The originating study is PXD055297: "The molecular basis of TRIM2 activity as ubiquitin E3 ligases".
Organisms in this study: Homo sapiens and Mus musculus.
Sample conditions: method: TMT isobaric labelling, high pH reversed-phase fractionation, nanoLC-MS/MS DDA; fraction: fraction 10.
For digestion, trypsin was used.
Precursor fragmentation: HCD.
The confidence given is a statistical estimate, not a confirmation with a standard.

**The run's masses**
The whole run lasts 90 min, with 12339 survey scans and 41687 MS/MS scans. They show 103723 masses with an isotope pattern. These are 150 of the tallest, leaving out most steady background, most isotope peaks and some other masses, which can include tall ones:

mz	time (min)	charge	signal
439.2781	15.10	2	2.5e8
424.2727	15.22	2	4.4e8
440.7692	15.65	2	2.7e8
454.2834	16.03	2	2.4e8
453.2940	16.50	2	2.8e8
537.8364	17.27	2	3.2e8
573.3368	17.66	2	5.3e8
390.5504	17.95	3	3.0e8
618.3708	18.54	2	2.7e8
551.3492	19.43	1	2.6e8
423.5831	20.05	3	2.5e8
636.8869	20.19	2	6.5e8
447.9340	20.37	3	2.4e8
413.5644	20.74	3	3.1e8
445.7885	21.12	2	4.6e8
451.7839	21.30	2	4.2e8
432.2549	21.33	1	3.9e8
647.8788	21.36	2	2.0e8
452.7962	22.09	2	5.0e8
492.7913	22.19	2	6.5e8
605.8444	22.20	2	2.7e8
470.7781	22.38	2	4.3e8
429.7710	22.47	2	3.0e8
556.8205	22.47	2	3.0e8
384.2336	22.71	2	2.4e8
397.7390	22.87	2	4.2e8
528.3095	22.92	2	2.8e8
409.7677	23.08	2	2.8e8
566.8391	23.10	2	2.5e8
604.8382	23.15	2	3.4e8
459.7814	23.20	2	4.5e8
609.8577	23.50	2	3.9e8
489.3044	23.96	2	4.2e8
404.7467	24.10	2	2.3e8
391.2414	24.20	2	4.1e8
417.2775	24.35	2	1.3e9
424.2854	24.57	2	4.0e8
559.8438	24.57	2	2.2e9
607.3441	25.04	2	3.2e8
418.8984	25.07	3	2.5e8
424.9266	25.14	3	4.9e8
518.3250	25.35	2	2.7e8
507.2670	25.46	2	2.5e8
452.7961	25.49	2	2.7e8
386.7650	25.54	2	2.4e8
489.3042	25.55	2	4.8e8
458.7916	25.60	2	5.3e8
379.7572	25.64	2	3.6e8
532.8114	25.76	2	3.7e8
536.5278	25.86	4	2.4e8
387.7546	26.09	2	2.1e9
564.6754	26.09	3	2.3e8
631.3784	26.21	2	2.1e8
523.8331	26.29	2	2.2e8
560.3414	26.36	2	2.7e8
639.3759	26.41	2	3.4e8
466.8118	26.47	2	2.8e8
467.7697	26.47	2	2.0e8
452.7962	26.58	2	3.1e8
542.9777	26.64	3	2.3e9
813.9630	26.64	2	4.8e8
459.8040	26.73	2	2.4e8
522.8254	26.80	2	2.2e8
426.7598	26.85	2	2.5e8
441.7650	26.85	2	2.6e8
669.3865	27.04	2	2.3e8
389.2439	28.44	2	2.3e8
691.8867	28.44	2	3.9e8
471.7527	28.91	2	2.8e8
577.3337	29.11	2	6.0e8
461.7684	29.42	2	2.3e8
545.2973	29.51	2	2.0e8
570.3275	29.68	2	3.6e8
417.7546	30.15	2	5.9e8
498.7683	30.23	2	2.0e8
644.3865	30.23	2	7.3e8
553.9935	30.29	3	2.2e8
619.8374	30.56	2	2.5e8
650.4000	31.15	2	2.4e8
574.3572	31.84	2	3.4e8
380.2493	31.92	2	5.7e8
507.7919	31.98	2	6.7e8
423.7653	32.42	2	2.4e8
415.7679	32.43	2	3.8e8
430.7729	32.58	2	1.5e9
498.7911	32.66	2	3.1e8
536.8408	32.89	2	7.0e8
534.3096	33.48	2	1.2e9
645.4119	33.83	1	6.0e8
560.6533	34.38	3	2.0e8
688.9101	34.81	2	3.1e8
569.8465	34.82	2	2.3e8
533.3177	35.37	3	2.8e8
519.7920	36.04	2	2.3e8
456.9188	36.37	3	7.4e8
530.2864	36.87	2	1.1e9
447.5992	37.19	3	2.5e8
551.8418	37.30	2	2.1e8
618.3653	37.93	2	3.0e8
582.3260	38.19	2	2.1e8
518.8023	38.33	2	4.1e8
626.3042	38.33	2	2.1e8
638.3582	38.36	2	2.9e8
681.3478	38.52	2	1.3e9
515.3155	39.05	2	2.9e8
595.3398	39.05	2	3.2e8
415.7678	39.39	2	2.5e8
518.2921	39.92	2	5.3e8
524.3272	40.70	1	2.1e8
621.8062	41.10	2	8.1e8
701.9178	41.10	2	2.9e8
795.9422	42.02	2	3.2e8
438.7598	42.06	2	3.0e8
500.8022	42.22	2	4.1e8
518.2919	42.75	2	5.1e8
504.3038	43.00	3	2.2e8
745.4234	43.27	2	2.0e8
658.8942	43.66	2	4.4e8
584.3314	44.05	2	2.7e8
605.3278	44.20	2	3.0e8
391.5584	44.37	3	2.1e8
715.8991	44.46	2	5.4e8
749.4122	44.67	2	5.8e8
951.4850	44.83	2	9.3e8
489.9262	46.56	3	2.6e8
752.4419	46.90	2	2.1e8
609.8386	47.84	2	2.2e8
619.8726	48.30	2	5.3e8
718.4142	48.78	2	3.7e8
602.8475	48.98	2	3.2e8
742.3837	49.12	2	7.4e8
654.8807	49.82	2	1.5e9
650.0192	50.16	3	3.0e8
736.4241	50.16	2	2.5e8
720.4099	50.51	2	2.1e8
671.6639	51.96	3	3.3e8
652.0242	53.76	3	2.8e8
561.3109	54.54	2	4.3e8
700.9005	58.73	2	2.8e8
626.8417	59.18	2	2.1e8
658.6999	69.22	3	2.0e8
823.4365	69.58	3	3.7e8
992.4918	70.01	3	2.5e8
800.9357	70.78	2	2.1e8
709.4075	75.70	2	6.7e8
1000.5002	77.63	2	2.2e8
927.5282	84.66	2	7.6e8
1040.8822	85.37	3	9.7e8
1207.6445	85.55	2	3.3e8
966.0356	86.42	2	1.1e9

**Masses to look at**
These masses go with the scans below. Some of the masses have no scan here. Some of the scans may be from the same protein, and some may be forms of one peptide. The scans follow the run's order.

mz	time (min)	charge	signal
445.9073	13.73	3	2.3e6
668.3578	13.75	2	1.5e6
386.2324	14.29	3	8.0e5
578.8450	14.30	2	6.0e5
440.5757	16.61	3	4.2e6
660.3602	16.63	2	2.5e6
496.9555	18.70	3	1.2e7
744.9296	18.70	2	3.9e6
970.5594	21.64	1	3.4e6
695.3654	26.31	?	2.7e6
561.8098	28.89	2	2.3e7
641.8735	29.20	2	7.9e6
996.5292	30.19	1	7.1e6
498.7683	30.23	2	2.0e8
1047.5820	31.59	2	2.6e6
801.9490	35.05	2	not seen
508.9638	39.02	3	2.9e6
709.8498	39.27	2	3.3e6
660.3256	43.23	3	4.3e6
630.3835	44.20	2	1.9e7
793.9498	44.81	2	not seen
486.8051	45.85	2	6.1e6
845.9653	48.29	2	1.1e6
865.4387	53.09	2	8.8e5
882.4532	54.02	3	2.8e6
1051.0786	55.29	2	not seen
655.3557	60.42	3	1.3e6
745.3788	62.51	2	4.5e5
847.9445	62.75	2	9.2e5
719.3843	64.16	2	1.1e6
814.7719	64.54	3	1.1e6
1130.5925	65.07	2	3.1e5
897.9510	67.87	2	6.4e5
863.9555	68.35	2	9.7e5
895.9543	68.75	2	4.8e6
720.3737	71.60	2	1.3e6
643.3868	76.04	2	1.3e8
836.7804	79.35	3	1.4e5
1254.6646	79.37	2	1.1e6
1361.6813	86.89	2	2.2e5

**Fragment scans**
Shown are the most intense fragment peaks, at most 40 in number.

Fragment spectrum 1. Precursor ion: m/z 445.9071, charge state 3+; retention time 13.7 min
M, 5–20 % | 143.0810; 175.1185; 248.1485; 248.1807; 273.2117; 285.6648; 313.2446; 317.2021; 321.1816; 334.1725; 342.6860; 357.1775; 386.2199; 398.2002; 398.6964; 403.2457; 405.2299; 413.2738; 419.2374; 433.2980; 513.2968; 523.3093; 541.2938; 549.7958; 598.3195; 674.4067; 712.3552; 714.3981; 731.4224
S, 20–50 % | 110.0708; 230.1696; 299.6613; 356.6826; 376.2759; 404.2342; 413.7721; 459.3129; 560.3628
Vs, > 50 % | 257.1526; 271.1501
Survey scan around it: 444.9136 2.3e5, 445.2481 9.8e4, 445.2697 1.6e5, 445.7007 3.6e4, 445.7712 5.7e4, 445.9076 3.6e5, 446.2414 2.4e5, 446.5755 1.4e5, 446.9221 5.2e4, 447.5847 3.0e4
Best hit: (tmt)-SSHGNTM(ox)K(tmt) (prob. 99%)
Annotated peaks: y1 at 376.2759; y2 at 523.3093; b1 at 317.2021; b2 at 404.2342; b3 at 541.2938; b3^2+ at 271.1501; b4 at 598.3195; b4^2+ at 299.6613; b5 at 712.3552; b5^2+ at 356.6826; y2-64 at 459.3129; y3-64 at 560.3628; y4-64 at 674.4067; y5-64 at 731.4224; b2-18 at 386.2199; b6-18^2+ at 398.2002; b6-17^2+ at 398.6964; a3 at 513.2968; H immonium at 110.0708; intact tag at 230.1696

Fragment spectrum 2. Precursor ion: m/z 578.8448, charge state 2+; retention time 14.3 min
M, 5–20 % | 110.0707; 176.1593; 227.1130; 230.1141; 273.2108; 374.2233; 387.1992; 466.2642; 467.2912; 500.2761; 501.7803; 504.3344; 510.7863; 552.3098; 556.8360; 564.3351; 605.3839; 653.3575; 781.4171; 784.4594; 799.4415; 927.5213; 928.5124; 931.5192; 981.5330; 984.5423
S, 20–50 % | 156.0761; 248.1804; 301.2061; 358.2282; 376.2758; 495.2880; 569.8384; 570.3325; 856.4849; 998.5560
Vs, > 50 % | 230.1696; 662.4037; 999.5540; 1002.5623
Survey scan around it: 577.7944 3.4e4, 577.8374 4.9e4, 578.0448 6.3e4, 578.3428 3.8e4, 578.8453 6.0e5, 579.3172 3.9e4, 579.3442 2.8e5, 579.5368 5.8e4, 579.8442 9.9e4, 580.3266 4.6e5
Best hit: (tmt)-AGHGTQK(tmt) (prob. 99%)
Annotated peaks: y1 at 376.2758; y2 at 504.3344; y3 at 605.3839; y4 at 662.4037; y6 at 856.4849; b1 at 301.2061; b2 at 358.2282; b3 at 495.2880; b4 at 552.3098; b5 at 653.3575; b6 at 781.4171; a1 at 273.2108; a3 at 467.2912; p-18^2+ at 569.8384; p-17^2+ at 570.3325; H immonium at 110.0707; intact tag at 230.1696

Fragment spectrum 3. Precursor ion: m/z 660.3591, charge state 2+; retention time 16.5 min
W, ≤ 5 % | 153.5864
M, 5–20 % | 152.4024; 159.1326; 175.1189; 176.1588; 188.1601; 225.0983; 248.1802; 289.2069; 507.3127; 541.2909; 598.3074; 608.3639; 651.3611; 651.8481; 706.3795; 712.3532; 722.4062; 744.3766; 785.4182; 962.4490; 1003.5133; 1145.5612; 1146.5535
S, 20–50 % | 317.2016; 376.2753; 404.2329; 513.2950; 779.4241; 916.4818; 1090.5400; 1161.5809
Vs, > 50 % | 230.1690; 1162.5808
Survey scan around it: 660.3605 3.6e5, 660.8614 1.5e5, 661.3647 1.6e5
Compared with scan 1, the neutral mass is about 16.00 Da lighter. Shared peaks include scan 1's b1, b2, b3, b4, b5 and y1. Shifted by that mass: scan 1's y2 to 507.3127.
Best hit: (tmt)-SSHGNTMK(tmt) (prob. 99%)
Annotated peaks: y1 at 376.2753; y2 at 507.3127; y3 at 608.3639; y4 at 722.4062; y5 at 779.4241; y6 at 916.4818; y7 at 1003.5133; b1 at 317.2016; b2 at 404.2329; b3 at 541.2909; b4 at 598.3074; b5 at 712.3532; a1 at 289.2069; a3 at 513.2950; p-17^2+ at 651.8481; int(SH) at 225.0983; intact tag at 230.1690

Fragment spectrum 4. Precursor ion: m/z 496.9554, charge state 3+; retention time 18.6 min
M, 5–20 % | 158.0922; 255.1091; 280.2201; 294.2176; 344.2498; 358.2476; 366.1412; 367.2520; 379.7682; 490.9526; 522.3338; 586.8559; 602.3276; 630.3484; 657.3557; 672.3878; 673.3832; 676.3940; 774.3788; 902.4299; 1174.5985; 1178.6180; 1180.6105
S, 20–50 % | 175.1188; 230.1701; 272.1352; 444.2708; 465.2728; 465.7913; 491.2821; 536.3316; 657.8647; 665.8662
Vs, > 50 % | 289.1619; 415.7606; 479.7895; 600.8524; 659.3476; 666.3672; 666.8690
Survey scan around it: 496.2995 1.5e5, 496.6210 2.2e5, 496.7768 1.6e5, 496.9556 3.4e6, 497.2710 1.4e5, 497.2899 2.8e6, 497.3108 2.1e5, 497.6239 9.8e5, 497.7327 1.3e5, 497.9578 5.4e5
Best hit: (tmt)-K(tmt)QDGAIENR (prob. 99%)
Annotated peaks: y1 at 175.1188; y2 at 289.1619; y5 at 602.3276; y6 at 659.3476; y7 at 774.3788; y8 at 902.4299; b1^2+ at 294.2176; b2^2+ at 358.2476; b3^2+ at 415.7606; b4^2+ at 444.2708; b5^2+ at 479.7895; b6^2+ at 536.3316; b7^2+ at 600.8524; y1-17 at 158.0922; y2-17 at 272.1352; p-18^3+ at 490.9526; p-17^3+ at 491.2821; intact tag at 230.1701

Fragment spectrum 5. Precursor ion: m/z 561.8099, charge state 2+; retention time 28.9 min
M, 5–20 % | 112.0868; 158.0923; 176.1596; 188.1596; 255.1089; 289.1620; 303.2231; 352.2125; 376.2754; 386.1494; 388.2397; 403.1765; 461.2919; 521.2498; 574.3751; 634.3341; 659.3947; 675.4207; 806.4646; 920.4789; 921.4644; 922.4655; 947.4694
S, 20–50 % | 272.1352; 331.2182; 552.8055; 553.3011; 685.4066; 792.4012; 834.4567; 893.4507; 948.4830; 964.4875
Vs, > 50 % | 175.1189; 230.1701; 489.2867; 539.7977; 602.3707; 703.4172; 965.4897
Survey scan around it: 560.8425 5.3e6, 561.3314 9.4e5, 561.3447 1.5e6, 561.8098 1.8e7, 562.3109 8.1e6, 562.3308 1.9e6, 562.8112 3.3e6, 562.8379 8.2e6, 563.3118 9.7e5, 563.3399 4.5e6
Best hit: (tmt)-TGTLTMNR (prob. 99%)
Annotated peaks: y1 at 175.1189; y2 at 289.1620; y4 at 521.2498; y5 at 634.3341; y7 at 792.4012; b1 at 331.2182; b2 at 388.2397; b3 at 489.2867; b4 at 602.3707; b5 at 703.4172; b6 at 834.4567; y1-17 at 158.0923; y2-17 at 272.1352; y3-17 at 403.1765; b5-18 at 685.4066; a1 at 303.2231; a3 at 461.2919; a4 at 574.3751; a5 at 675.4207; a6 at 806.4646; p-18^2+ at 552.8055; p-17^2+ at 553.3011; R-17 immonium at 112.0868; intact tag at 230.1701

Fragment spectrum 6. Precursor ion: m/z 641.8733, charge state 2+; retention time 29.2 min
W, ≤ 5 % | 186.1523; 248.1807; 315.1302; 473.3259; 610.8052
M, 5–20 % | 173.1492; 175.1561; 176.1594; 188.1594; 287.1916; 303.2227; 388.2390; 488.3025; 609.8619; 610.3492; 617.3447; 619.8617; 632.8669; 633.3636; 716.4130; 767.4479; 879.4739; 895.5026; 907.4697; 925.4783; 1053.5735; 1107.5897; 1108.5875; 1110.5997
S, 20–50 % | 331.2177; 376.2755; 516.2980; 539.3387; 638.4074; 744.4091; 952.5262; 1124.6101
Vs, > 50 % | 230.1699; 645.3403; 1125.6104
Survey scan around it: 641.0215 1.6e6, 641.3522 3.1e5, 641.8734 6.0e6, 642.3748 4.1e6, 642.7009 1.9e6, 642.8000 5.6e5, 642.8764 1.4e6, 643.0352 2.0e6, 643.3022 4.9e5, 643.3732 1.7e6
Best hit: (tmt)-TGQEVYK(tmt) (prob. 99%)
Annotated peaks: y1 at 376.2755; y2 at 539.3387; y3 at 638.4074; y4 at 767.4479; y5 at 895.5026; y6 at 952.5262; b1 at 331.2177; b2 at 388.2390; b3 at 516.2980; b4 at 645.3403; b5 at 744.4091; b6 at 907.4697; a1 at 303.2227; a3 at 488.3025; a4 at 617.3447; a5 at 716.4130; a6 at 879.4739; p-18^2+ at 632.8669; p-17^2+ at 633.3636; int(GQE) at 315.1302; intact tag at 230.1699

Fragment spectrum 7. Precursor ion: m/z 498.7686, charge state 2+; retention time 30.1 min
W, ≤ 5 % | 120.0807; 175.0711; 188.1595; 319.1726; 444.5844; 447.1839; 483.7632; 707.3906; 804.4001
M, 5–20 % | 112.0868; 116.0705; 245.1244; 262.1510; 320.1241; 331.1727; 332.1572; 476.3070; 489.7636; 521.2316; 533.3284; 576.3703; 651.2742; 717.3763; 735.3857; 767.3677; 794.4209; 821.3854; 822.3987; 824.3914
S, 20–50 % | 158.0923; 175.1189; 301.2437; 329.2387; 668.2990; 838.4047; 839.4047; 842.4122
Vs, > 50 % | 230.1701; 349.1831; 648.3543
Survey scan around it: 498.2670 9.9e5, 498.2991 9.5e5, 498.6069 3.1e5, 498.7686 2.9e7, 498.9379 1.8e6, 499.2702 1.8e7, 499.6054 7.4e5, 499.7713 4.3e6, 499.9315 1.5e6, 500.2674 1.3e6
Best hit: (tmt)-VFGDSSR (prob. 99%)
Annotated peaks: y1 at 175.1189; y2 at 262.1510; y3 at 349.1831; y5 at 521.2316; y6 at 668.2990; b1 at 329.2387; b2 at 476.3070; b3 at 533.3284; b4 at 648.3543; b5 at 735.3857; y1-17 at 158.0923; y2-17 at 245.1244; y3-18 at 331.1727; y3-17 at 332.1572; y4-17 at 447.1839; y6-17 at 651.2742; b5-18 at 717.3763; a1 at 301.2437; a5 at 707.3906; p-18^2+ at 489.7636; int(SS) at 175.0711; int(FGD) at 320.1241; R-17 immonium at 112.0868; F immonium at 120.0807; intact tag at 230.1701

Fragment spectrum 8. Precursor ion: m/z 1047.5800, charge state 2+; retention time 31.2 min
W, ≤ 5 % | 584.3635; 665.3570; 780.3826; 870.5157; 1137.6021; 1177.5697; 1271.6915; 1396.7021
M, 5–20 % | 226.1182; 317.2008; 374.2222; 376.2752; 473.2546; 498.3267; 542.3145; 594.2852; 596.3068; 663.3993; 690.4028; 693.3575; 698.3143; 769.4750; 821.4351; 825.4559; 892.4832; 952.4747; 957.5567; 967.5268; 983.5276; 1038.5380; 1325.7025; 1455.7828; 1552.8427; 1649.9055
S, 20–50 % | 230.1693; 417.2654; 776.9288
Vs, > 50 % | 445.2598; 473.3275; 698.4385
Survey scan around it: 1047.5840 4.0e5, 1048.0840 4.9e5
Best hit: (tmt)-SGAPPPSGSAVSTAPQPK(tmt) (prob. 99%)
Annotated peaks: y1 at 376.2752; y2 at 473.3275; y4 at 698.4385; y5 at 769.4750; y6 at 870.5157; y7 at 957.5567; y13 at 1455.7828; y14 at 1552.8427; y14^2+ at 776.9288; y15 at 1649.9055; y15^2+ at 825.4559; b1 at 317.2008; b2 at 374.2222; b3 at 445.2598; b4 at 542.3145; b10 at 1038.5380; b11 at 1137.6021; b13 at 1325.7025; y3-17 at 584.3635; a3 at 417.2654; int(PQ) at 226.1182; intact tag at 230.1693

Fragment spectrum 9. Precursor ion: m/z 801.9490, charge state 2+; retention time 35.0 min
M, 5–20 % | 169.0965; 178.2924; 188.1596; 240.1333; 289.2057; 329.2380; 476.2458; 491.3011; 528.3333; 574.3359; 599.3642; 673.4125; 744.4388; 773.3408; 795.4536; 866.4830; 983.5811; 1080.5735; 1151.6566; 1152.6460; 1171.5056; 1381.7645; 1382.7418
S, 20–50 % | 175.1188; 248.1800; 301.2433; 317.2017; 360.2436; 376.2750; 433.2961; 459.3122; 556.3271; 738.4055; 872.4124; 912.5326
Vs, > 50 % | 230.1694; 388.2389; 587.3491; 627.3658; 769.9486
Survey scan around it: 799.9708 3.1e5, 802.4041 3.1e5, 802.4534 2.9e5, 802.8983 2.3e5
Best hit: (tmt)-SAPAAPAAVDM(ox)K(tmt) (prob. 99%)
Annotated peaks: y1 at 376.2750; b1 at 317.2017; b2 at 388.2389; b4 at 556.3271; b5 at 627.3658; b7 at 795.4536; b8 at 866.4830; y2-64 at 459.3122; y3-64 at 574.3359; y5-64 at 744.4388; y7-64 at 912.5326; y10-64 at 1151.6566; a1 at 289.2057; a2 at 360.2436; a4 at 528.3333; p-64^2+ at 769.9486; int(APA) at 240.1333; intact tag at 230.1694

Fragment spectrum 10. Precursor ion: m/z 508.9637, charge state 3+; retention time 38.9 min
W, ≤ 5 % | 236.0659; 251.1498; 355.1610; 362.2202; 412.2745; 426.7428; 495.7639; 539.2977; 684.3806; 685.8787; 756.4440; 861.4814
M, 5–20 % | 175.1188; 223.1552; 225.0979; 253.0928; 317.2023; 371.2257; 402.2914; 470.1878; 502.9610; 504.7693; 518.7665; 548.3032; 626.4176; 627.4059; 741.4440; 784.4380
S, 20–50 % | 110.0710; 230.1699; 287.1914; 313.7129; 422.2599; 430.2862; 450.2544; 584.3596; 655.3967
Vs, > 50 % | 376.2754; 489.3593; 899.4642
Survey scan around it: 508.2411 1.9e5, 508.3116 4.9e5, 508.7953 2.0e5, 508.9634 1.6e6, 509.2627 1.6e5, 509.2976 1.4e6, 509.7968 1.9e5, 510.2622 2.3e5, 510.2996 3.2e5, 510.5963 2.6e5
Best hit: (tmt)-SLPGAEDHIK(tmt) (prob. 99%)
Annotated peaks: y1 at 376.2754; y2 at 489.3593; y3 at 626.4176; y3^2+ at 313.7129; y4 at 741.4440; y4^2+ at 371.2257; y8^2+ at 548.3032; b1 at 317.2023; b2 at 430.2862; b4 at 584.3596; b5 at 655.3967; b6 at 784.4380; b7 at 899.4642; b8^2+ at 518.7665; y4-18^2+ at 362.2202; y5-18^2+ at 426.7428; y8-18^2+ at 539.2977; b2-18 at 412.2745; a2 at 402.2914; a5 at 627.4059; a6 at 756.4440; p-18^3+ at 502.9610; int(HI-28) at 223.1552; int(DH-28) at 225.0979; int(HI) at 251.1498; int(DH) at 253.0928; int(PGAE) at 355.1610; int(PGAED) at 470.1878; H immonium at 110.0710; intact tag at 230.1699

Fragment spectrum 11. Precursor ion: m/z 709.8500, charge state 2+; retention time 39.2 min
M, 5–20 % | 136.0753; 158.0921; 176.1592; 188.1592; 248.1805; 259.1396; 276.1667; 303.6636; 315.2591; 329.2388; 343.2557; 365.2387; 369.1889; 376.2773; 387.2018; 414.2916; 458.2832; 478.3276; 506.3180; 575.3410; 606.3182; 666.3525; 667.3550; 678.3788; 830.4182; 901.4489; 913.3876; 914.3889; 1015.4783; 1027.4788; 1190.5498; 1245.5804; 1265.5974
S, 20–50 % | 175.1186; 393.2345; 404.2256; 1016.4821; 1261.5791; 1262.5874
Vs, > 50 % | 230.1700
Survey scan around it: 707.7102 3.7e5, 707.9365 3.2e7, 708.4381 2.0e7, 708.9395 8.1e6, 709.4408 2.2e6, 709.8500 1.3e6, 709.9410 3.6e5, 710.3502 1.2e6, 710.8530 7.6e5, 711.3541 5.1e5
Best hit: (tmt)-YIC(cam)YADQTR (prob. 99%)
Annotated peaks: y1 at 175.1186; y2 at 276.1667; y3 at 404.2256; y7 at 913.3876; b1 at 393.2345; b2 at 506.3180; b3 at 666.3525; b6 at 1015.4783; y1-17 at 158.0921; y2-17 at 259.1396; y3-17 at 387.2018; a1 at 365.2387; a2 at 478.3276; Y immonium at 136.0753; intact tag at 230.1700

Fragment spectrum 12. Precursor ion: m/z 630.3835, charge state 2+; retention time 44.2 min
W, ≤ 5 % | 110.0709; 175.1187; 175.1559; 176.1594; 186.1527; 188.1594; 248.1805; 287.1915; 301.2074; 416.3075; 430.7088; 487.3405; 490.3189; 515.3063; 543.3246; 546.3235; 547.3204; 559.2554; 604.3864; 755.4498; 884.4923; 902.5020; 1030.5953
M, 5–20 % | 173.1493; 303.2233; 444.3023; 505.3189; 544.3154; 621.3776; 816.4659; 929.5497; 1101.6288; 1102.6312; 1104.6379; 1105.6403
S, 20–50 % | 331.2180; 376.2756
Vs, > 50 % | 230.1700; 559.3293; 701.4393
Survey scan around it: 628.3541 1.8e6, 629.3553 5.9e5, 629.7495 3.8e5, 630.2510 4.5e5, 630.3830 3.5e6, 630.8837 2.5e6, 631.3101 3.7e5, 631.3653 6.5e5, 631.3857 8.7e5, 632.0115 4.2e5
Best hit: (tmt)-TLDPVEK(tmt) (prob. 99%)
Annotated peaks: y1 at 376.2756; y2 at 505.3189; y3 at 604.3864; y4 at 701.4393; y5 at 816.4659; y6 at 929.5497; b1 at 331.2180; b2 at 444.3023; b3 at 559.3293; b5 at 755.4498; b6 at 884.4923; a1 at 303.2233; a2 at 416.3075; p-18^2+ at 621.3776; intact tag at 230.1700

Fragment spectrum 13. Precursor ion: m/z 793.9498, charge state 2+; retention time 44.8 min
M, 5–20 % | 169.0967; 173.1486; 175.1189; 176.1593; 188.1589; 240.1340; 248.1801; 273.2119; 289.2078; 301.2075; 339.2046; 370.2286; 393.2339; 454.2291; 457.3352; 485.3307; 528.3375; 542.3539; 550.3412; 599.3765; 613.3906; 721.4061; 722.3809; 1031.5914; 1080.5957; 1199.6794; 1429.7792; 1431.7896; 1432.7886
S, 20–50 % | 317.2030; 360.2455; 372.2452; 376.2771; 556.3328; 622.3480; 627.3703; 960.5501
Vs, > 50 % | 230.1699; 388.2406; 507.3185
Compared with scan 9, this peptide measures about 16.00 Da lighter. Recurring here: scan 9's b1, b2, b4, b5 and y1.
Best hit: (tmt)-SAPAAPAAVDMK(tmt) (prob. 99%)
Annotated peaks: y1 at 376.2771; y2 at 507.3185; y3 at 622.3480; y4 at 721.4061; y7 at 960.5501; y8 at 1031.5914; y10 at 1199.6794; b1 at 317.2030; b2 at 388.2406; b4 at 556.3328; b5 at 627.3703; b10 at 1080.5957; b2-18 at 370.2286; a1 at 289.2078; a2 at 360.2455; a4 at 528.3375; a5 at 599.3765; int(AP) at 169.0967; int(APA) at 240.1340; int(PAAV) at 339.2046; int(PAAVD) at 454.2291; intact tag at 230.1699

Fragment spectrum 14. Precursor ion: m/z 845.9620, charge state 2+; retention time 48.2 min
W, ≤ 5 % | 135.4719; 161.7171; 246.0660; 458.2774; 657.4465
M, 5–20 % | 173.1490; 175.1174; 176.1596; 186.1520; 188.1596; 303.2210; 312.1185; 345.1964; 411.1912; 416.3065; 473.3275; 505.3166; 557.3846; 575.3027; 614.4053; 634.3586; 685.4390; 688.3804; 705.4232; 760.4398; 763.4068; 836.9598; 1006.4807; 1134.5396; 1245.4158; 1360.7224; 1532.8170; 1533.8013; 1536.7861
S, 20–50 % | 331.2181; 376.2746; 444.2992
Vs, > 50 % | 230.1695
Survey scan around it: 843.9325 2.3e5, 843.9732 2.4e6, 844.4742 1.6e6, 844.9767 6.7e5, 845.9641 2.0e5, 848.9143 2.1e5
Best hit: (tmt)-TLLGAGGEEEEK(tmt) (prob. 99%)
Annotated peaks: y1 at 376.2746; y2 at 505.3166; y3 at 634.3586; y4 at 763.4068; y7 at 1006.4807; y9 at 1134.5396; y11 at 1360.7224; b1 at 331.2181; b2 at 444.2992; b3 at 557.3846; b4 at 614.4053; b5 at 685.4390; a1 at 303.2210; a2 at 416.3065; a5 at 657.4465; p-18^2+ at 836.9598; intact tag at 230.1695

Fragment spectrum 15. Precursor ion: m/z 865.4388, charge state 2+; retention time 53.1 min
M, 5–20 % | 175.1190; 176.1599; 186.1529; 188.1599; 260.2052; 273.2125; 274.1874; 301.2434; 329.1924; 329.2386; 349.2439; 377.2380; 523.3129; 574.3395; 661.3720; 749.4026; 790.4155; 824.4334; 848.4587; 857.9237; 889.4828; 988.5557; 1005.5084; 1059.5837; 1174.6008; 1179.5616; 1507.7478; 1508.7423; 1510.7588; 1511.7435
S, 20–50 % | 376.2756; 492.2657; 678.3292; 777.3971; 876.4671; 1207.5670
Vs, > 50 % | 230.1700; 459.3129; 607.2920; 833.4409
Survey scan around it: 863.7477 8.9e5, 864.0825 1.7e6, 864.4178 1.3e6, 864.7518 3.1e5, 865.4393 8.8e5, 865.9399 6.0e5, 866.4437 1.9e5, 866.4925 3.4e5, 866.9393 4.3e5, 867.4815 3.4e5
Best hit: (tmt)-FDDAVVQ(deam)SDM(ox)K(tmt) (prob. 99%)
Annotated peaks: y1 at 376.2756; y2 at 523.3129; b1 at 377.2380; b2 at 492.2657; b3 at 607.2920; b4 at 678.3292; b5 at 777.3971; b6 at 876.4671; b7 at 1005.5084; b9 at 1207.5670; y2-64 at 459.3129; y3-64 at 574.3395; y4-64 at 661.3720; y5-64 at 790.4155; y6-64 at 889.4828; y7-64 at 988.5557; y8-64 at 1059.5837; a1 at 349.2439; a5 at 749.4026; p-64^2+ at 833.4409; intact tag at 230.1700

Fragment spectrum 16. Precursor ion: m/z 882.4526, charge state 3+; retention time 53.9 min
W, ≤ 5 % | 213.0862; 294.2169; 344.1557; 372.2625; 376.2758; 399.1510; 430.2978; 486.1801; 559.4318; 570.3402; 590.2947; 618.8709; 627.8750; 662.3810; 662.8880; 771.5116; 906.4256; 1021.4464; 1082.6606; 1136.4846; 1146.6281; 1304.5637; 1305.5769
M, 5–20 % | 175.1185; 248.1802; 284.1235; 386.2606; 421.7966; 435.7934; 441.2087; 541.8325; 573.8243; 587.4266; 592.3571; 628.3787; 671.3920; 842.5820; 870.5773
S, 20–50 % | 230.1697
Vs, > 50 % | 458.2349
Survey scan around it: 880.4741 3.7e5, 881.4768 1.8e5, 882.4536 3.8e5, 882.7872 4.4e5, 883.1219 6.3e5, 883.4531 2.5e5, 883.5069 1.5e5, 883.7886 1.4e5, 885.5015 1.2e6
Best hit: (tmt)-K(tmt)PSVPDTASPADDSFVDPGER (prob. 99%)
Annotated peaks: y1 at 175.1185; y4 at 458.2349; y8 at 906.4256; y10 at 1136.4846; y12 at 1304.5637; b1 at 587.4266; b1^2+ at 294.2169; b3 at 771.5116; b3^2+ at 386.2606; b4 at 870.5773; b4^2+ at 435.7934; b6 at 1082.6606; b6^2+ at 541.8325; b7^2+ at 592.3571; b8^2+ at 627.8750; b9^2+ at 671.3920; y3-17 at 344.1557; y4-17 at 441.2087; b8-18^2+ at 618.8709; b9-18^2+ at 662.3810; a1 at 559.4318; a4 at 842.5820; int(PD) at 213.0862; int(PAD) at 284.1235; int(PADD) at 399.1510; int(PADDS) at 486.1801; intact tag at 230.1697; b8^2+ isotope at 628.3787; b9-18^2+ isotope at 662.8880; y12 isotope at 1305.5769

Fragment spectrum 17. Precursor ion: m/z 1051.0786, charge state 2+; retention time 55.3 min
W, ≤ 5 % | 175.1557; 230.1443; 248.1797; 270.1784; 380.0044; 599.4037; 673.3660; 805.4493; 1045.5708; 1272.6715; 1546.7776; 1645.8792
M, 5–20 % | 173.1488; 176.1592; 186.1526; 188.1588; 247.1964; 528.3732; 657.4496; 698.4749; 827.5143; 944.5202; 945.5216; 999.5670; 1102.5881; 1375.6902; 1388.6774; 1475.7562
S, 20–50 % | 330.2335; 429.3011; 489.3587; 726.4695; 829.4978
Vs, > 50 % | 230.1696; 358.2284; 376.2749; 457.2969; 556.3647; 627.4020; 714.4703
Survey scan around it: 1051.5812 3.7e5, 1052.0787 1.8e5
Best hit: (tmt)-QVVAVTGDGTN(deam)DGPALK(tmt) (prob. 99%)
Annotated peaks: y1 at 376.2749; y2 at 489.3587; y4 at 657.4496; y5 at 714.4703; y6 at 829.4978; y7 at 944.5202; y8 at 1045.5708; y9 at 1102.5881; y12 at 1375.6902; b1 at 358.2284; b2 at 457.2969; b3 at 556.3647; b4 at 627.4020; b5 at 726.4695; b6 at 827.5143; b8 at 999.5670; b11 at 1272.6715; a1 at 330.2335; a2 at 429.3011; a3 at 528.3732; a4 at 599.4037; a5 at 698.4749; int(VVA) at 270.1784; intact tag at 230.1696; y7 isotope at 945.5216

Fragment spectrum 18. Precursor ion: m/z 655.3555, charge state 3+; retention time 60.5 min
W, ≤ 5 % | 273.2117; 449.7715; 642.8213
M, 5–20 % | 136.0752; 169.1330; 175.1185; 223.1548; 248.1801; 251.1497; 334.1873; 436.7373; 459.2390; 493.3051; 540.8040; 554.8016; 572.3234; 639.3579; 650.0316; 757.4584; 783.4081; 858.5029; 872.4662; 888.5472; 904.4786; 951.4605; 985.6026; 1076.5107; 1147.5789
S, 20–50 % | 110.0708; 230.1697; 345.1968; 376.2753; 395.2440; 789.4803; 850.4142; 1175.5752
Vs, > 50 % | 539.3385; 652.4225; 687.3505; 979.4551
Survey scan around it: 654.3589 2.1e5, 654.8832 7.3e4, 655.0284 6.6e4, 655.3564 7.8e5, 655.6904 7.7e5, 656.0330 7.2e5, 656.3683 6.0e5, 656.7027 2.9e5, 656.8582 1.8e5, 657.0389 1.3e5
Best hit: (tmt)-N(deam)NIDYEPVHLYK(tmt) (prob. 98%)
Annotated peaks: y1 at 376.2753; y2 at 539.3385; y3 at 652.4225; y4 at 789.4803; y4^2+ at 395.2440; y5 at 888.5472; y6 at 985.6026; y6^2+ at 493.3051; y8^2+ at 639.3579; b1 at 345.1968; b2 at 459.2390; b3 at 572.3234; b4 at 687.3505; b5 at 850.4142; b6 at 979.4551; b7 at 1076.5107; b8 at 1175.5752; a6 at 951.4605; a8 at 1147.5789; int(HL-28) at 223.1548; int(HL) at 251.1497; int(PVH) at 334.1873; H immonium at 110.0708; Y immonium at 136.0752; intact tag at 230.1697

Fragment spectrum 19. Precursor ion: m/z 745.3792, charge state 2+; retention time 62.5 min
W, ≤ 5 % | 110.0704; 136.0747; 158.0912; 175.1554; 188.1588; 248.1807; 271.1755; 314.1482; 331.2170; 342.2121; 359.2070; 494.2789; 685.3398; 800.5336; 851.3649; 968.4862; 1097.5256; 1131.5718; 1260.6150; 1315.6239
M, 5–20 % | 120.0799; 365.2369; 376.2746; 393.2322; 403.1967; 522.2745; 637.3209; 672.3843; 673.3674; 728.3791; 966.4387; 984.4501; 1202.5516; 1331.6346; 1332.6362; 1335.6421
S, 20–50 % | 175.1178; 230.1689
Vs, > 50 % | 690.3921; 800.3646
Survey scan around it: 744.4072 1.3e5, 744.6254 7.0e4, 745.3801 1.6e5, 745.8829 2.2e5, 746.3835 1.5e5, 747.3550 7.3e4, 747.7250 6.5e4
Best hit: (tmt)-YEYDPSFAIR (prob. 99%)
Annotated peaks: y1 at 175.1178; y6 at 690.3921; y8 at 968.4862; y9 at 1097.5256; b1 at 393.2322; b2 at 522.2745; b3 at 685.3398; b4 at 800.3646; b6 at 984.4501; b8 at 1202.5516; b9 at 1315.6239; y1-17 at 158.0912; y2-17 at 271.1755; y3-17 at 342.2121; y6-18 at 672.3843; y6-17 at 673.3674; b6-18 at 966.4387; a1 at 365.2369; a2 at 494.2789; int(PSFA) at 403.1967; F immonium at 120.0799; Y immonium at 136.0747; intact tag at 230.1689

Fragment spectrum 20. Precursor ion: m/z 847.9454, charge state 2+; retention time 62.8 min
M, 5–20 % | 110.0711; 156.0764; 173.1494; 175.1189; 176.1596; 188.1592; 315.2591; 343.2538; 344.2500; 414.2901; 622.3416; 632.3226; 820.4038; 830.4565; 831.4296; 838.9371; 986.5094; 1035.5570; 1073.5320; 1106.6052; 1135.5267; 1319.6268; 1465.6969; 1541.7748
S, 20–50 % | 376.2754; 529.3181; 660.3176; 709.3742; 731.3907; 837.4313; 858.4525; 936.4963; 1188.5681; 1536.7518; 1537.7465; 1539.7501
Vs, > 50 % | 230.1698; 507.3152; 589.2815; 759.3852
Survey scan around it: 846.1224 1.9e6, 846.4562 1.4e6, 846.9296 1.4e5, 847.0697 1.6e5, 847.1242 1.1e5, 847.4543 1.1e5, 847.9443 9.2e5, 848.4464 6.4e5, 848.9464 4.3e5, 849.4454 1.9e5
Best hit: (tmt)-FD(-h2o)DAVVQSDMK(tmt) (prob. 45%); or (tmt)-FDD(-h2o)AVVQSDMK(tmt) (prob. 45%)
Localization is not certain.
Annotated peaks for the leading candidate: y1 at 376.2754; y2 at 507.3152; y3 at 622.3416; y4 at 709.3742; y5 at 837.4313; y6 at 936.4963; y7 at 1035.5570; y8 at 1106.6052; b3 at 589.2815; b4 at 660.3176; b5 at 759.3852; b6 at 858.4525; b7 at 986.5094; b9 at 1188.5681; y5-17 at 820.4038; a4 at 632.3226; a5 at 731.3907; a6 at 830.4565; p-18^2+ at 838.9371; intact tag at 230.1698

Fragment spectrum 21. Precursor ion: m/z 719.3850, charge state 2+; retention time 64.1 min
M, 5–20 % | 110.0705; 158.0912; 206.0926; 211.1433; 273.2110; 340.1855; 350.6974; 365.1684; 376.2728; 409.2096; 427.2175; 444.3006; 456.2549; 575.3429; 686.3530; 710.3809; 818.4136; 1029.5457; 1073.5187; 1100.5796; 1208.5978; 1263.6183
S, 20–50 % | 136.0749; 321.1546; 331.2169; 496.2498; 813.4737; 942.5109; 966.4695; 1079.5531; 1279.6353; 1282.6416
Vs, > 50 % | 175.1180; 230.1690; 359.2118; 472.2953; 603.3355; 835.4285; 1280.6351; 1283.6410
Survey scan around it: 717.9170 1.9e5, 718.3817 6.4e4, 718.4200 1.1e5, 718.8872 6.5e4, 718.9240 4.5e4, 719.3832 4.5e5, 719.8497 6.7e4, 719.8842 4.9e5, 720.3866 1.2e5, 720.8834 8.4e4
Best hit: (tmt)-ELMPLESAYR (prob. 99%)
Annotated peaks: y1 at 175.1180; y4 at 496.2498; y7 at 835.4285; y8 at 966.4695; y9 at 1079.5531; b1 at 359.2118; b2 at 472.2953; b3 at 603.3355; b5 at 813.4737; b6 at 942.5109; b7 at 1029.5457; b8 at 1100.5796; y1-17 at 158.0912; y2-17 at 321.1546; y7-18^2+ at 409.2096; a1 at 331.2169; a2 at 444.3006; a3 at 575.3429; p-18^2+ at 710.3809; int(PL) at 211.1433; int(PLE) at 340.1855; int(PLES) at 427.2175; Y immonium at 136.0749; intact tag at 230.1690

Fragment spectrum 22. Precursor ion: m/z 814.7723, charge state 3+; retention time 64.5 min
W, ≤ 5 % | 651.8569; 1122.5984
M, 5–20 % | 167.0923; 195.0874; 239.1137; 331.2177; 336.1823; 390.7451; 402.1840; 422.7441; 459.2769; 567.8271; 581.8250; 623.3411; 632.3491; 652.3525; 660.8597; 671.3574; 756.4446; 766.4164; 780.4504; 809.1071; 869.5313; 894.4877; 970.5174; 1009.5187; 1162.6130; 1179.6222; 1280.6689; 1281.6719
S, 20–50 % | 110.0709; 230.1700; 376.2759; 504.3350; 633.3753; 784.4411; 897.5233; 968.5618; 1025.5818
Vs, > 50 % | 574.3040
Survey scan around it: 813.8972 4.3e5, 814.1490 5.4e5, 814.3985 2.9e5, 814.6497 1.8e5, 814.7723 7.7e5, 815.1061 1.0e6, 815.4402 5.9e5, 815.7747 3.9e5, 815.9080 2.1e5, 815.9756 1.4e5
Best hit: (tmt)-TQDPLLAGHTGLDNFEQK(tmt) (prob. 99%)
Annotated peaks: y1 at 376.2759; y2 at 504.3350; y3 at 633.3753; y4 at 780.4504; y5 at 894.4877; y6 at 1009.5187; y7 at 1122.5984; y8 at 1179.6222; y9 at 1280.6689; b1 at 331.2177; b2 at 459.2769; b3 at 574.3040; b4 at 671.3574; b5 at 784.4411; b6 at 897.5233; b7 at 968.5618; b8 at 1025.5818; b9^2+ at 581.8250; b10^2+ at 632.3491; b11^2+ at 660.8597; b10-18^2+ at 623.3411; b11-18^2+ at 651.8569; b11-17^2+ at 652.3525; a5 at 756.4446; a6 at 869.5313; int(GH-28) at 167.0923; int(GH) at 195.0874; int(HT) at 239.1137; H immonium at 110.0709; intact tag at 230.1700; y9 isotope at 1281.6719

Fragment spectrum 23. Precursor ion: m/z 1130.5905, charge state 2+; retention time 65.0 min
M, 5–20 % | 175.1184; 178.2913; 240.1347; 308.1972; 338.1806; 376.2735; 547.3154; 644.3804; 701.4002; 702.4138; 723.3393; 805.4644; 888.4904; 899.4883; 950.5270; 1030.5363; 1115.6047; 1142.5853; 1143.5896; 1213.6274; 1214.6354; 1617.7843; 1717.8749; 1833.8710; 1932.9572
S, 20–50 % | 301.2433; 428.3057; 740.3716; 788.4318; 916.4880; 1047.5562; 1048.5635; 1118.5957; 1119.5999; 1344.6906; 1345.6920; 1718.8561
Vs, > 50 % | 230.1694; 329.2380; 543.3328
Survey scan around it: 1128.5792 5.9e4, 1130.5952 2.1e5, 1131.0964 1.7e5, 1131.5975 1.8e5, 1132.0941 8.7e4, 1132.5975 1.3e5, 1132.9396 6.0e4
Best hit: (tmt)-VVDTGSQPEAPPLPAAYYR (prob. 99%)
Annotated peaks: y1 at 175.1184; y2 at 338.1806; y6 at 740.3716; y9 at 1047.5562; y10 at 1118.5957; y12 at 1344.6906; b1 at 329.2380; b2 at 428.3057; b3 at 543.3328; b4 at 644.3804; b5 at 701.4002; b6 at 788.4318; b7 at 916.4880; b9 at 1142.5853; b10 at 1213.6274; y6-17 at 723.3393; y9-17 at 1030.5363; a1 at 301.2433; a7 at 888.4904; int(PAA) at 240.1347; int(PPL) at 308.1972; intact tag at 230.1694; y9 isotope at 1048.5635; y10 isotope at 1119.5999; b9 isotope at 1143.5896; b10 isotope at 1214.6354

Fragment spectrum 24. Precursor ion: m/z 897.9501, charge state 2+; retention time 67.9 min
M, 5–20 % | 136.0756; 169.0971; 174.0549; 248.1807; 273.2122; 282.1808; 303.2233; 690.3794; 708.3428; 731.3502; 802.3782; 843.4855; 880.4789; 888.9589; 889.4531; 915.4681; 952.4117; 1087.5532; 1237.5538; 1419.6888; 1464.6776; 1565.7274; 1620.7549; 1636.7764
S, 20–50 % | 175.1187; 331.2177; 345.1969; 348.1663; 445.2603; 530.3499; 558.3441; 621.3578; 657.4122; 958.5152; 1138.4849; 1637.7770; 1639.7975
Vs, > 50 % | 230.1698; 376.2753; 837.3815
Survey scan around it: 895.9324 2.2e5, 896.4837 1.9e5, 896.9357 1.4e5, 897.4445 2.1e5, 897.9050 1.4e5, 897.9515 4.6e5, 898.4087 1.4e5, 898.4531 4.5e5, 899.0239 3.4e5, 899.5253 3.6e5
Best hit: (tmt)-TNLVWDEASGQW(kyn)R (prob. 90%)
Annotated peaks: y1 at 175.1187; y6 at 708.3428; y7 at 837.3815; y8 at 952.4117; y9 at 1138.4849; y10 at 1237.5538; y12 at 1464.6776; b1 at 331.2177; b2 at 445.2603; b3 at 558.3441; b4 at 657.4122; b5 at 843.4855; b6 at 958.5152; b7 at 1087.5532; b12 at 1620.7549; y2-17 at 348.1663; a1 at 303.2233; a3 at 530.3499; p-18^2+ at 888.9589; intact tag at 230.1698; p-18^2+ isotope at 889.4531

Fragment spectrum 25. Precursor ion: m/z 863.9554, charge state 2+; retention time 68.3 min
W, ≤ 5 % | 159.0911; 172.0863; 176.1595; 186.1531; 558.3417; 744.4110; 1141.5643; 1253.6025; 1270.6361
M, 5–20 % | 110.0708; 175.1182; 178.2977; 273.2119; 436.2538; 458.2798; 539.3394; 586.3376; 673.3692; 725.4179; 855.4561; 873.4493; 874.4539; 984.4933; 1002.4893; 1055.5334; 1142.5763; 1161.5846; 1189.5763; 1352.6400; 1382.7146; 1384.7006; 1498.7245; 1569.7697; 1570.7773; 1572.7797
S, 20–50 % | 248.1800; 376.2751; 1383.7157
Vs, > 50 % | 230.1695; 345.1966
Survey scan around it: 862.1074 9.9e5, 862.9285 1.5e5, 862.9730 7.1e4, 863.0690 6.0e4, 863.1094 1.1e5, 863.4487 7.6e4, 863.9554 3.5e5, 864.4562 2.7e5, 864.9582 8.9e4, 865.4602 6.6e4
Best hit: (tmt)-N(deam)LQSAEEWYK(tmt) (prob. 99%)
Annotated peaks: y1 at 376.2751; y2 at 539.3394; y3 at 725.4179; y7 at 1141.5643; y9 at 1382.7146; b1 at 345.1966; b2 at 458.2798; b3 at 586.3376; b4 at 673.3692; b5 at 744.4110; b6 at 873.4493; b7 at 1002.4893; a3 at 558.3417; W immonium at 159.0911; intact tag at 230.1695

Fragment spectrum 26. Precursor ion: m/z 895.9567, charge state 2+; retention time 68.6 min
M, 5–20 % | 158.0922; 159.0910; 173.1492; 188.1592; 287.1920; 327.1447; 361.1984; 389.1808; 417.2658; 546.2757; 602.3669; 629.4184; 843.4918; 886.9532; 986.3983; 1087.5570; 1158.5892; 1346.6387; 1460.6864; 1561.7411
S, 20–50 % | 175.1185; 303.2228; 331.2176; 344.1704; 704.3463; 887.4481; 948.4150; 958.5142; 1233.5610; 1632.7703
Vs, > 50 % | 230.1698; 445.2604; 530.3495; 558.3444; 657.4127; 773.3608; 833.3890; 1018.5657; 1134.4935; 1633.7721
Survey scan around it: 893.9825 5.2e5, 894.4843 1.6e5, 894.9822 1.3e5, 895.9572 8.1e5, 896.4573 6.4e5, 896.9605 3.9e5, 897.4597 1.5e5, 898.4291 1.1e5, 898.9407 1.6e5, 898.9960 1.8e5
Against scan 24, this peptide measures about 3.99 Da lighter. Shared peaks include scan 24's b1, b2, b3, b4, b5, b6, b7 and y1. Shifted by that mass: that scan's y6 to 704.3463, y7 to 833.3890, y8 to 948.4150, y9 to 1134.4935, y10 to 1233.5610.
Best hit: (tmt)-TNLVWDEASGQWR (prob. 99%)
Annotated peaks: y1 at 175.1185; y2 at 361.1984; y4 at 546.2757; y6 at 704.3463; y7 at 833.3890; y8 at 948.4150; y9 at 1134.4935; y10 at 1233.5610; y11 at 1346.6387; y12 at 1460.6864; b1 at 331.2176; b2 at 445.2604; b3 at 558.3444; b4 at 657.4127; b5 at 843.4918; b6 at 958.5142; b7 at 1087.5570; b8 at 1158.5892; y1-17 at 158.0922; y2-17 at 344.1704; a1 at 303.2228; a2 at 417.2658; a3 at 530.3495; a4 at 629.4184; p-18^2+ at 886.9532; W immonium at 159.0910; intact tag at 230.1698; p-18^2+ isotope at 887.4481

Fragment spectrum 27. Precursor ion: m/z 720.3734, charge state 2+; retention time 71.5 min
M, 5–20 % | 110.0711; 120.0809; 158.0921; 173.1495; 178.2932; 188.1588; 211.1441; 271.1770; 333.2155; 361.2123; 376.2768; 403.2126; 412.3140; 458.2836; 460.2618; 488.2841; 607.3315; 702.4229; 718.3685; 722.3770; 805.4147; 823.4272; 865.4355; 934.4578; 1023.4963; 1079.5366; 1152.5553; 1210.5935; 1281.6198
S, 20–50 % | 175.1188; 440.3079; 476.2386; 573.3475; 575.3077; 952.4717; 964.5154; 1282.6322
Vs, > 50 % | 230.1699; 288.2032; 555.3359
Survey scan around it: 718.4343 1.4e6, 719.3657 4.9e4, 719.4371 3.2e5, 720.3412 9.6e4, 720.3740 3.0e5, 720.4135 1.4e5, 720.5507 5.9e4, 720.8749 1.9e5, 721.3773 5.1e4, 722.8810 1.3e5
Best hit: (tmt)-MDVFTEAELR (prob. 99%)
Annotated peaks: y1 at 175.1188; y2 at 288.2032; y4 at 488.2841; y6 at 718.3685; y7 at 865.4355; y8 at 964.5154; y9 at 1079.5366; b1 at 361.2123; b2 at 476.2386; b3 at 575.3077; b4 at 722.3770; b5 at 823.4272; b6 at 952.4717; b7 at 1023.4963; b8 at 1152.5553; y1-17 at 158.0921; y2-17 at 271.1770; b5-18 at 805.4147; b6-18 at 934.4578; a1 at 333.2155; F immonium at 120.0809; intact tag at 230.1699

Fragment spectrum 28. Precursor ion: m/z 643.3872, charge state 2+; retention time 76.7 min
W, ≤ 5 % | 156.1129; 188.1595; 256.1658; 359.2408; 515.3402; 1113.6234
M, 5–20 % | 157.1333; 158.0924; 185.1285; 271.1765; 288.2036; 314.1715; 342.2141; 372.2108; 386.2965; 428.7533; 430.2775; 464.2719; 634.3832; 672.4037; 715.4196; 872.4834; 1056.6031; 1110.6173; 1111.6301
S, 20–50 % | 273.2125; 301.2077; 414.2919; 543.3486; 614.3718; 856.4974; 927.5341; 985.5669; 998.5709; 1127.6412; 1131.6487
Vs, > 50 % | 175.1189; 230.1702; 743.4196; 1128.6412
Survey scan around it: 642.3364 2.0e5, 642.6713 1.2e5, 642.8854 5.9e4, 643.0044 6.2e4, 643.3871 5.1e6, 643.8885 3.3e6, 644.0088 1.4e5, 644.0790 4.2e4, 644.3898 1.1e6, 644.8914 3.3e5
Best hit: (tmt)-ALEAELAALR (prob. 99%)
Annotated peaks: y1 at 175.1189; y2 at 288.2036; y3 at 359.2408; y4 at 430.2775; y6 at 672.4037; y8 at 872.4834; y9 at 985.5669; b1 at 301.2077; b2 at 414.2919; b4 at 614.3718; b5 at 743.4196; b6 at 856.4974; b7 at 927.5341; b8 at 998.5709; y1-17 at 158.0924; y2-17 at 271.1765; y3-17 at 342.2141; a1 at 273.2125; a2 at 386.2965; a3 at 515.3402; a5 at 715.4196; p-18^2+ at 634.3832; int(LA-28) at 157.1333; int(LA) at 185.1285; int(LAA) at 256.1658; int(LEA) at 314.1715; intact tag at 230.1702

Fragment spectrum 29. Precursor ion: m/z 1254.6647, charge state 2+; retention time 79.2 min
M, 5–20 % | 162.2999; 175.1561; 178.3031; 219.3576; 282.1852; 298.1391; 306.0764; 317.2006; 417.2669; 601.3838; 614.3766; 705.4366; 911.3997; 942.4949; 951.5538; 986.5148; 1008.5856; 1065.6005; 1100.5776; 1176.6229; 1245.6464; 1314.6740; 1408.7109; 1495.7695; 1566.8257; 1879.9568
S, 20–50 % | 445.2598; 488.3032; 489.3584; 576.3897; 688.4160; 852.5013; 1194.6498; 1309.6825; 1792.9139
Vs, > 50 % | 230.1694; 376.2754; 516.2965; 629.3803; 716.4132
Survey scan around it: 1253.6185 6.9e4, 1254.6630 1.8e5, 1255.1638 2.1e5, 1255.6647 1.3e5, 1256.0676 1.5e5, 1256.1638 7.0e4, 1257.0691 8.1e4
Best hit: (tmt)-SQALSPEASVDEGGVFESLK(tmt) (prob. 99%)
Annotated peaks: y1 at 376.2754; y2 at 489.3584; y3 at 576.3897; y4 at 705.4366; y5 at 852.5013; y7 at 1008.5856; y8 at 1065.6005; y9 at 1194.6498; y10 at 1309.6825; y12 at 1495.7695; y13 at 1566.8257; y15 at 1792.9139; y16 at 1879.9568; b1 at 317.2006; b2 at 445.2598; b3 at 516.2965; b4 at 629.3803; b5 at 716.4132; b7 at 942.4949; b9 at 1100.5776; b11 at 1314.6740; y4-17 at 688.4160; a2 at 417.2669; a3 at 488.3032; a4 at 601.3838; p-18^2+ at 1245.6464; int(PEA) at 298.1391; intact tag at 230.1694

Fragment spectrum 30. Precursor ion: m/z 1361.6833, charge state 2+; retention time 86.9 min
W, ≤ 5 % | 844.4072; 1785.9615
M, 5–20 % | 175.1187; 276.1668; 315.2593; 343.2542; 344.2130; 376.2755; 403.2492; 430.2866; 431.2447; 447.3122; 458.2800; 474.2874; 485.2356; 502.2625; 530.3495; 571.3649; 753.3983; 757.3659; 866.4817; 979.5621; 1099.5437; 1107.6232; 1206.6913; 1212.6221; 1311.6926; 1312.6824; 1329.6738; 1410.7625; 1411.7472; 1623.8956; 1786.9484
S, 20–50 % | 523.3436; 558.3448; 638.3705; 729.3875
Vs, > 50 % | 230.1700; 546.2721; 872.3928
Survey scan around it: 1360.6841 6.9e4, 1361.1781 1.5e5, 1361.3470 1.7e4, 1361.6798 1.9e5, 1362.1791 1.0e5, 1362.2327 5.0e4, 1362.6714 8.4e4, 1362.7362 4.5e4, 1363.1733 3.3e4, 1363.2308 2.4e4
Best hit: (tmt)-NSDPNDPNGEM(ox)VVQLLDDFK(tmt) isolated at M+1 (prob. 85%)
Annotated peaks: y1 at 376.2755; y2 at 523.3436; y3 at 638.3705; y4 at 753.3983; y5 at 866.4817; y6 at 979.5621; y7 at 1107.6232; y8 at 1206.6913; b1 at 344.2130; b2 at 431.2447; b3 at 546.2721; b5 at 757.3659; b6 at 872.3928; y14-64 at 1785.9615; a2 at 403.2492; intact tag at 230.1700

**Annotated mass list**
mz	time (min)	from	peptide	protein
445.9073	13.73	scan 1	(tmt)-SSHGNTM(ox)K(tmt)	Nt5dc3
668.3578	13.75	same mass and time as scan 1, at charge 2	(tmt)-SSHGNTM(ox)K(tmt)	Nt5dc3
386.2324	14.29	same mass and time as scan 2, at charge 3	(tmt)-AGHGTQK(tmt)	Atp2b1
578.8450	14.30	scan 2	(tmt)-AGHGTQK(tmt)	Atp2b1
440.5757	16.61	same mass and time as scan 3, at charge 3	(tmt)-SSHGNTMK(tmt)	Nt5dc3
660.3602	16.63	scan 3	(tmt)-SSHGNTMK(tmt)	Nt5dc3
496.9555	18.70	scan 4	(tmt)-K(tmt)QDGAIENR	Atp2b1
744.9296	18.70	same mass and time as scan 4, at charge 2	(tmt)-K(tmt)QDGAIENR	Atp2b1
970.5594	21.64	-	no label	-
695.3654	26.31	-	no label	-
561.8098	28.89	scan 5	(tmt)-TGTLTMNR	Atp2b1 (or a close relative)
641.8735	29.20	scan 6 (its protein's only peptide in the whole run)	(tmt)-TGQEVYK(tmt)	Rabgef1 (rests on one peptide)
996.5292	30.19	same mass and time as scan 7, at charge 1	(tmt)-VFGDSSR	Ina (or a close relative)
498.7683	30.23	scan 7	(tmt)-VFGDSSR	Ina (or a close relative)
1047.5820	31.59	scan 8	(tmt)-SGAPPPSGSAVSTAPQPK(tmt)	Srpk1
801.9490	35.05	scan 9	(tmt)-SAPAAPAAVDM(ox)K(tmt)	Nt5dc3
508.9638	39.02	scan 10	(tmt)-SLPGAEDHIK(tmt)	Crtap
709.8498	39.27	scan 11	(tmt)-YIC(cam)YADQTR	Nt5dc3
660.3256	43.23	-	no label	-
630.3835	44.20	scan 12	(tmt)-TLDPVEK(tmt)	Hspa8
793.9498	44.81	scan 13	(tmt)-SAPAAPAAVDMK(tmt)	Nt5dc3
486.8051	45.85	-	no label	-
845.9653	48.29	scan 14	(tmt)-TLLGAGGEEEEK(tmt)	Atp2b1 (or a close relative)
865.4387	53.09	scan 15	(tmt)-FDDAVVQ(deam)SDM(ox)K(tmt)	Hspa8
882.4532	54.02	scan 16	(tmt)-K(tmt)PSVPDTASPADDSFVDPGER	Nck1
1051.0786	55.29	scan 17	(tmt)-QVVAVTGDGTN(deam)DGPALK(tmt)	Atp2b1 (or a close relative)
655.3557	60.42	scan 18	(tmt)-N(deam)NIDYEPVHLYK(tmt)	Nt5dc3
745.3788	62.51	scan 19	(tmt)-YEYDPSFAIR	Nt5dc3
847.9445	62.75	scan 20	(tmt)-FD(-h2o)DAVVQSDMK(tmt) (site uncertain)	Hspa8
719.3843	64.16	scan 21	(tmt)-ELMPLESAYR	Crtap
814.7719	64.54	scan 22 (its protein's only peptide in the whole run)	(tmt)-TQDPLLAGHTGLDNFEQK(tmt)	N4bp2 (rests on one peptide)
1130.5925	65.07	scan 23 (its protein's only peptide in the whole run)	(tmt)-VVDTGSQPEAPPLPAAYYR	Brpf3 (rests on one peptide)
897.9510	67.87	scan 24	(tmt)-TNLVWDEASGQW(kyn)R	Rrs1
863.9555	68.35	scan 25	(tmt)-N(deam)LQSAEEWYK(tmt)	Ina
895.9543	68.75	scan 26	(tmt)-TNLVWDEASGQWR	Rrs1
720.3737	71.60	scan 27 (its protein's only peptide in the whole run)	(tmt)-MDVFTEAELR	Cog8 (rests on one peptide)
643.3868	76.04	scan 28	(tmt)-ALEAELAALR	Ina
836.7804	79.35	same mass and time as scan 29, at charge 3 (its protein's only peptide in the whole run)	(tmt)-SQALSPEASVDEGGVFESLK(tmt)	Rnft2 (rests on one peptide)
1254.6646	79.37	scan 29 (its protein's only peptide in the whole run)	(tmt)-SQALSPEASVDEGGVFESLK(tmt)	Rnft2 (rests on one peptide)
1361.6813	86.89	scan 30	(tmt)-NSDPNDPNGEM(ox)VVQLLDDFK(tmt) isolated at M+1	Srpk1

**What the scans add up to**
- Scans 1, 3, 9, 11, 13, 18 and 19: 5 peptides of 5'-nucleotidase domain-containing protein 3 (Nt5dc3, Q3UHB1). These scans cover residues 41-52, 137-146, 204-211, 235-246 and 272-280 of its 546 residues.
- Scans 2, 4, 5, 14 and 17: 5 peptides of Plasma membrane calcium-transporting ATPase 1 (Atp2b1, G5E829). These scans cover residues 289-300, 312-320, 477-484, 790-806 and 1072-1078 of its 1220 residues. 3 of the peptides could also come from a close relative.
- Scans 7, 25 and 28: 3 peptides of Alpha-internexin (Ina, P46660). These scans cover residues 18-24, 121-130 and 279-288 of its 501 residues. 1 of the peptides could also come from a close relative.
- Scans 8 and 30: 2 peptides of SRSF protein kinase 1 (Srpk1, O70551). These scans cover residues 133-152 and 241-258 of its 648 residues.
- Scans 10 and 21: 2 peptides of Cartilage-associated protein (Crtap, Q9CYD3). These scans cover residues 39-48 and 189-198 of its 400 residues.
- Scans 12, 15 and 20: 2 peptides of Heat shock cognate 71 kDa protein (Hspa8, P63017). These scans cover residues 78-88 and 313-319 of its 646 residues.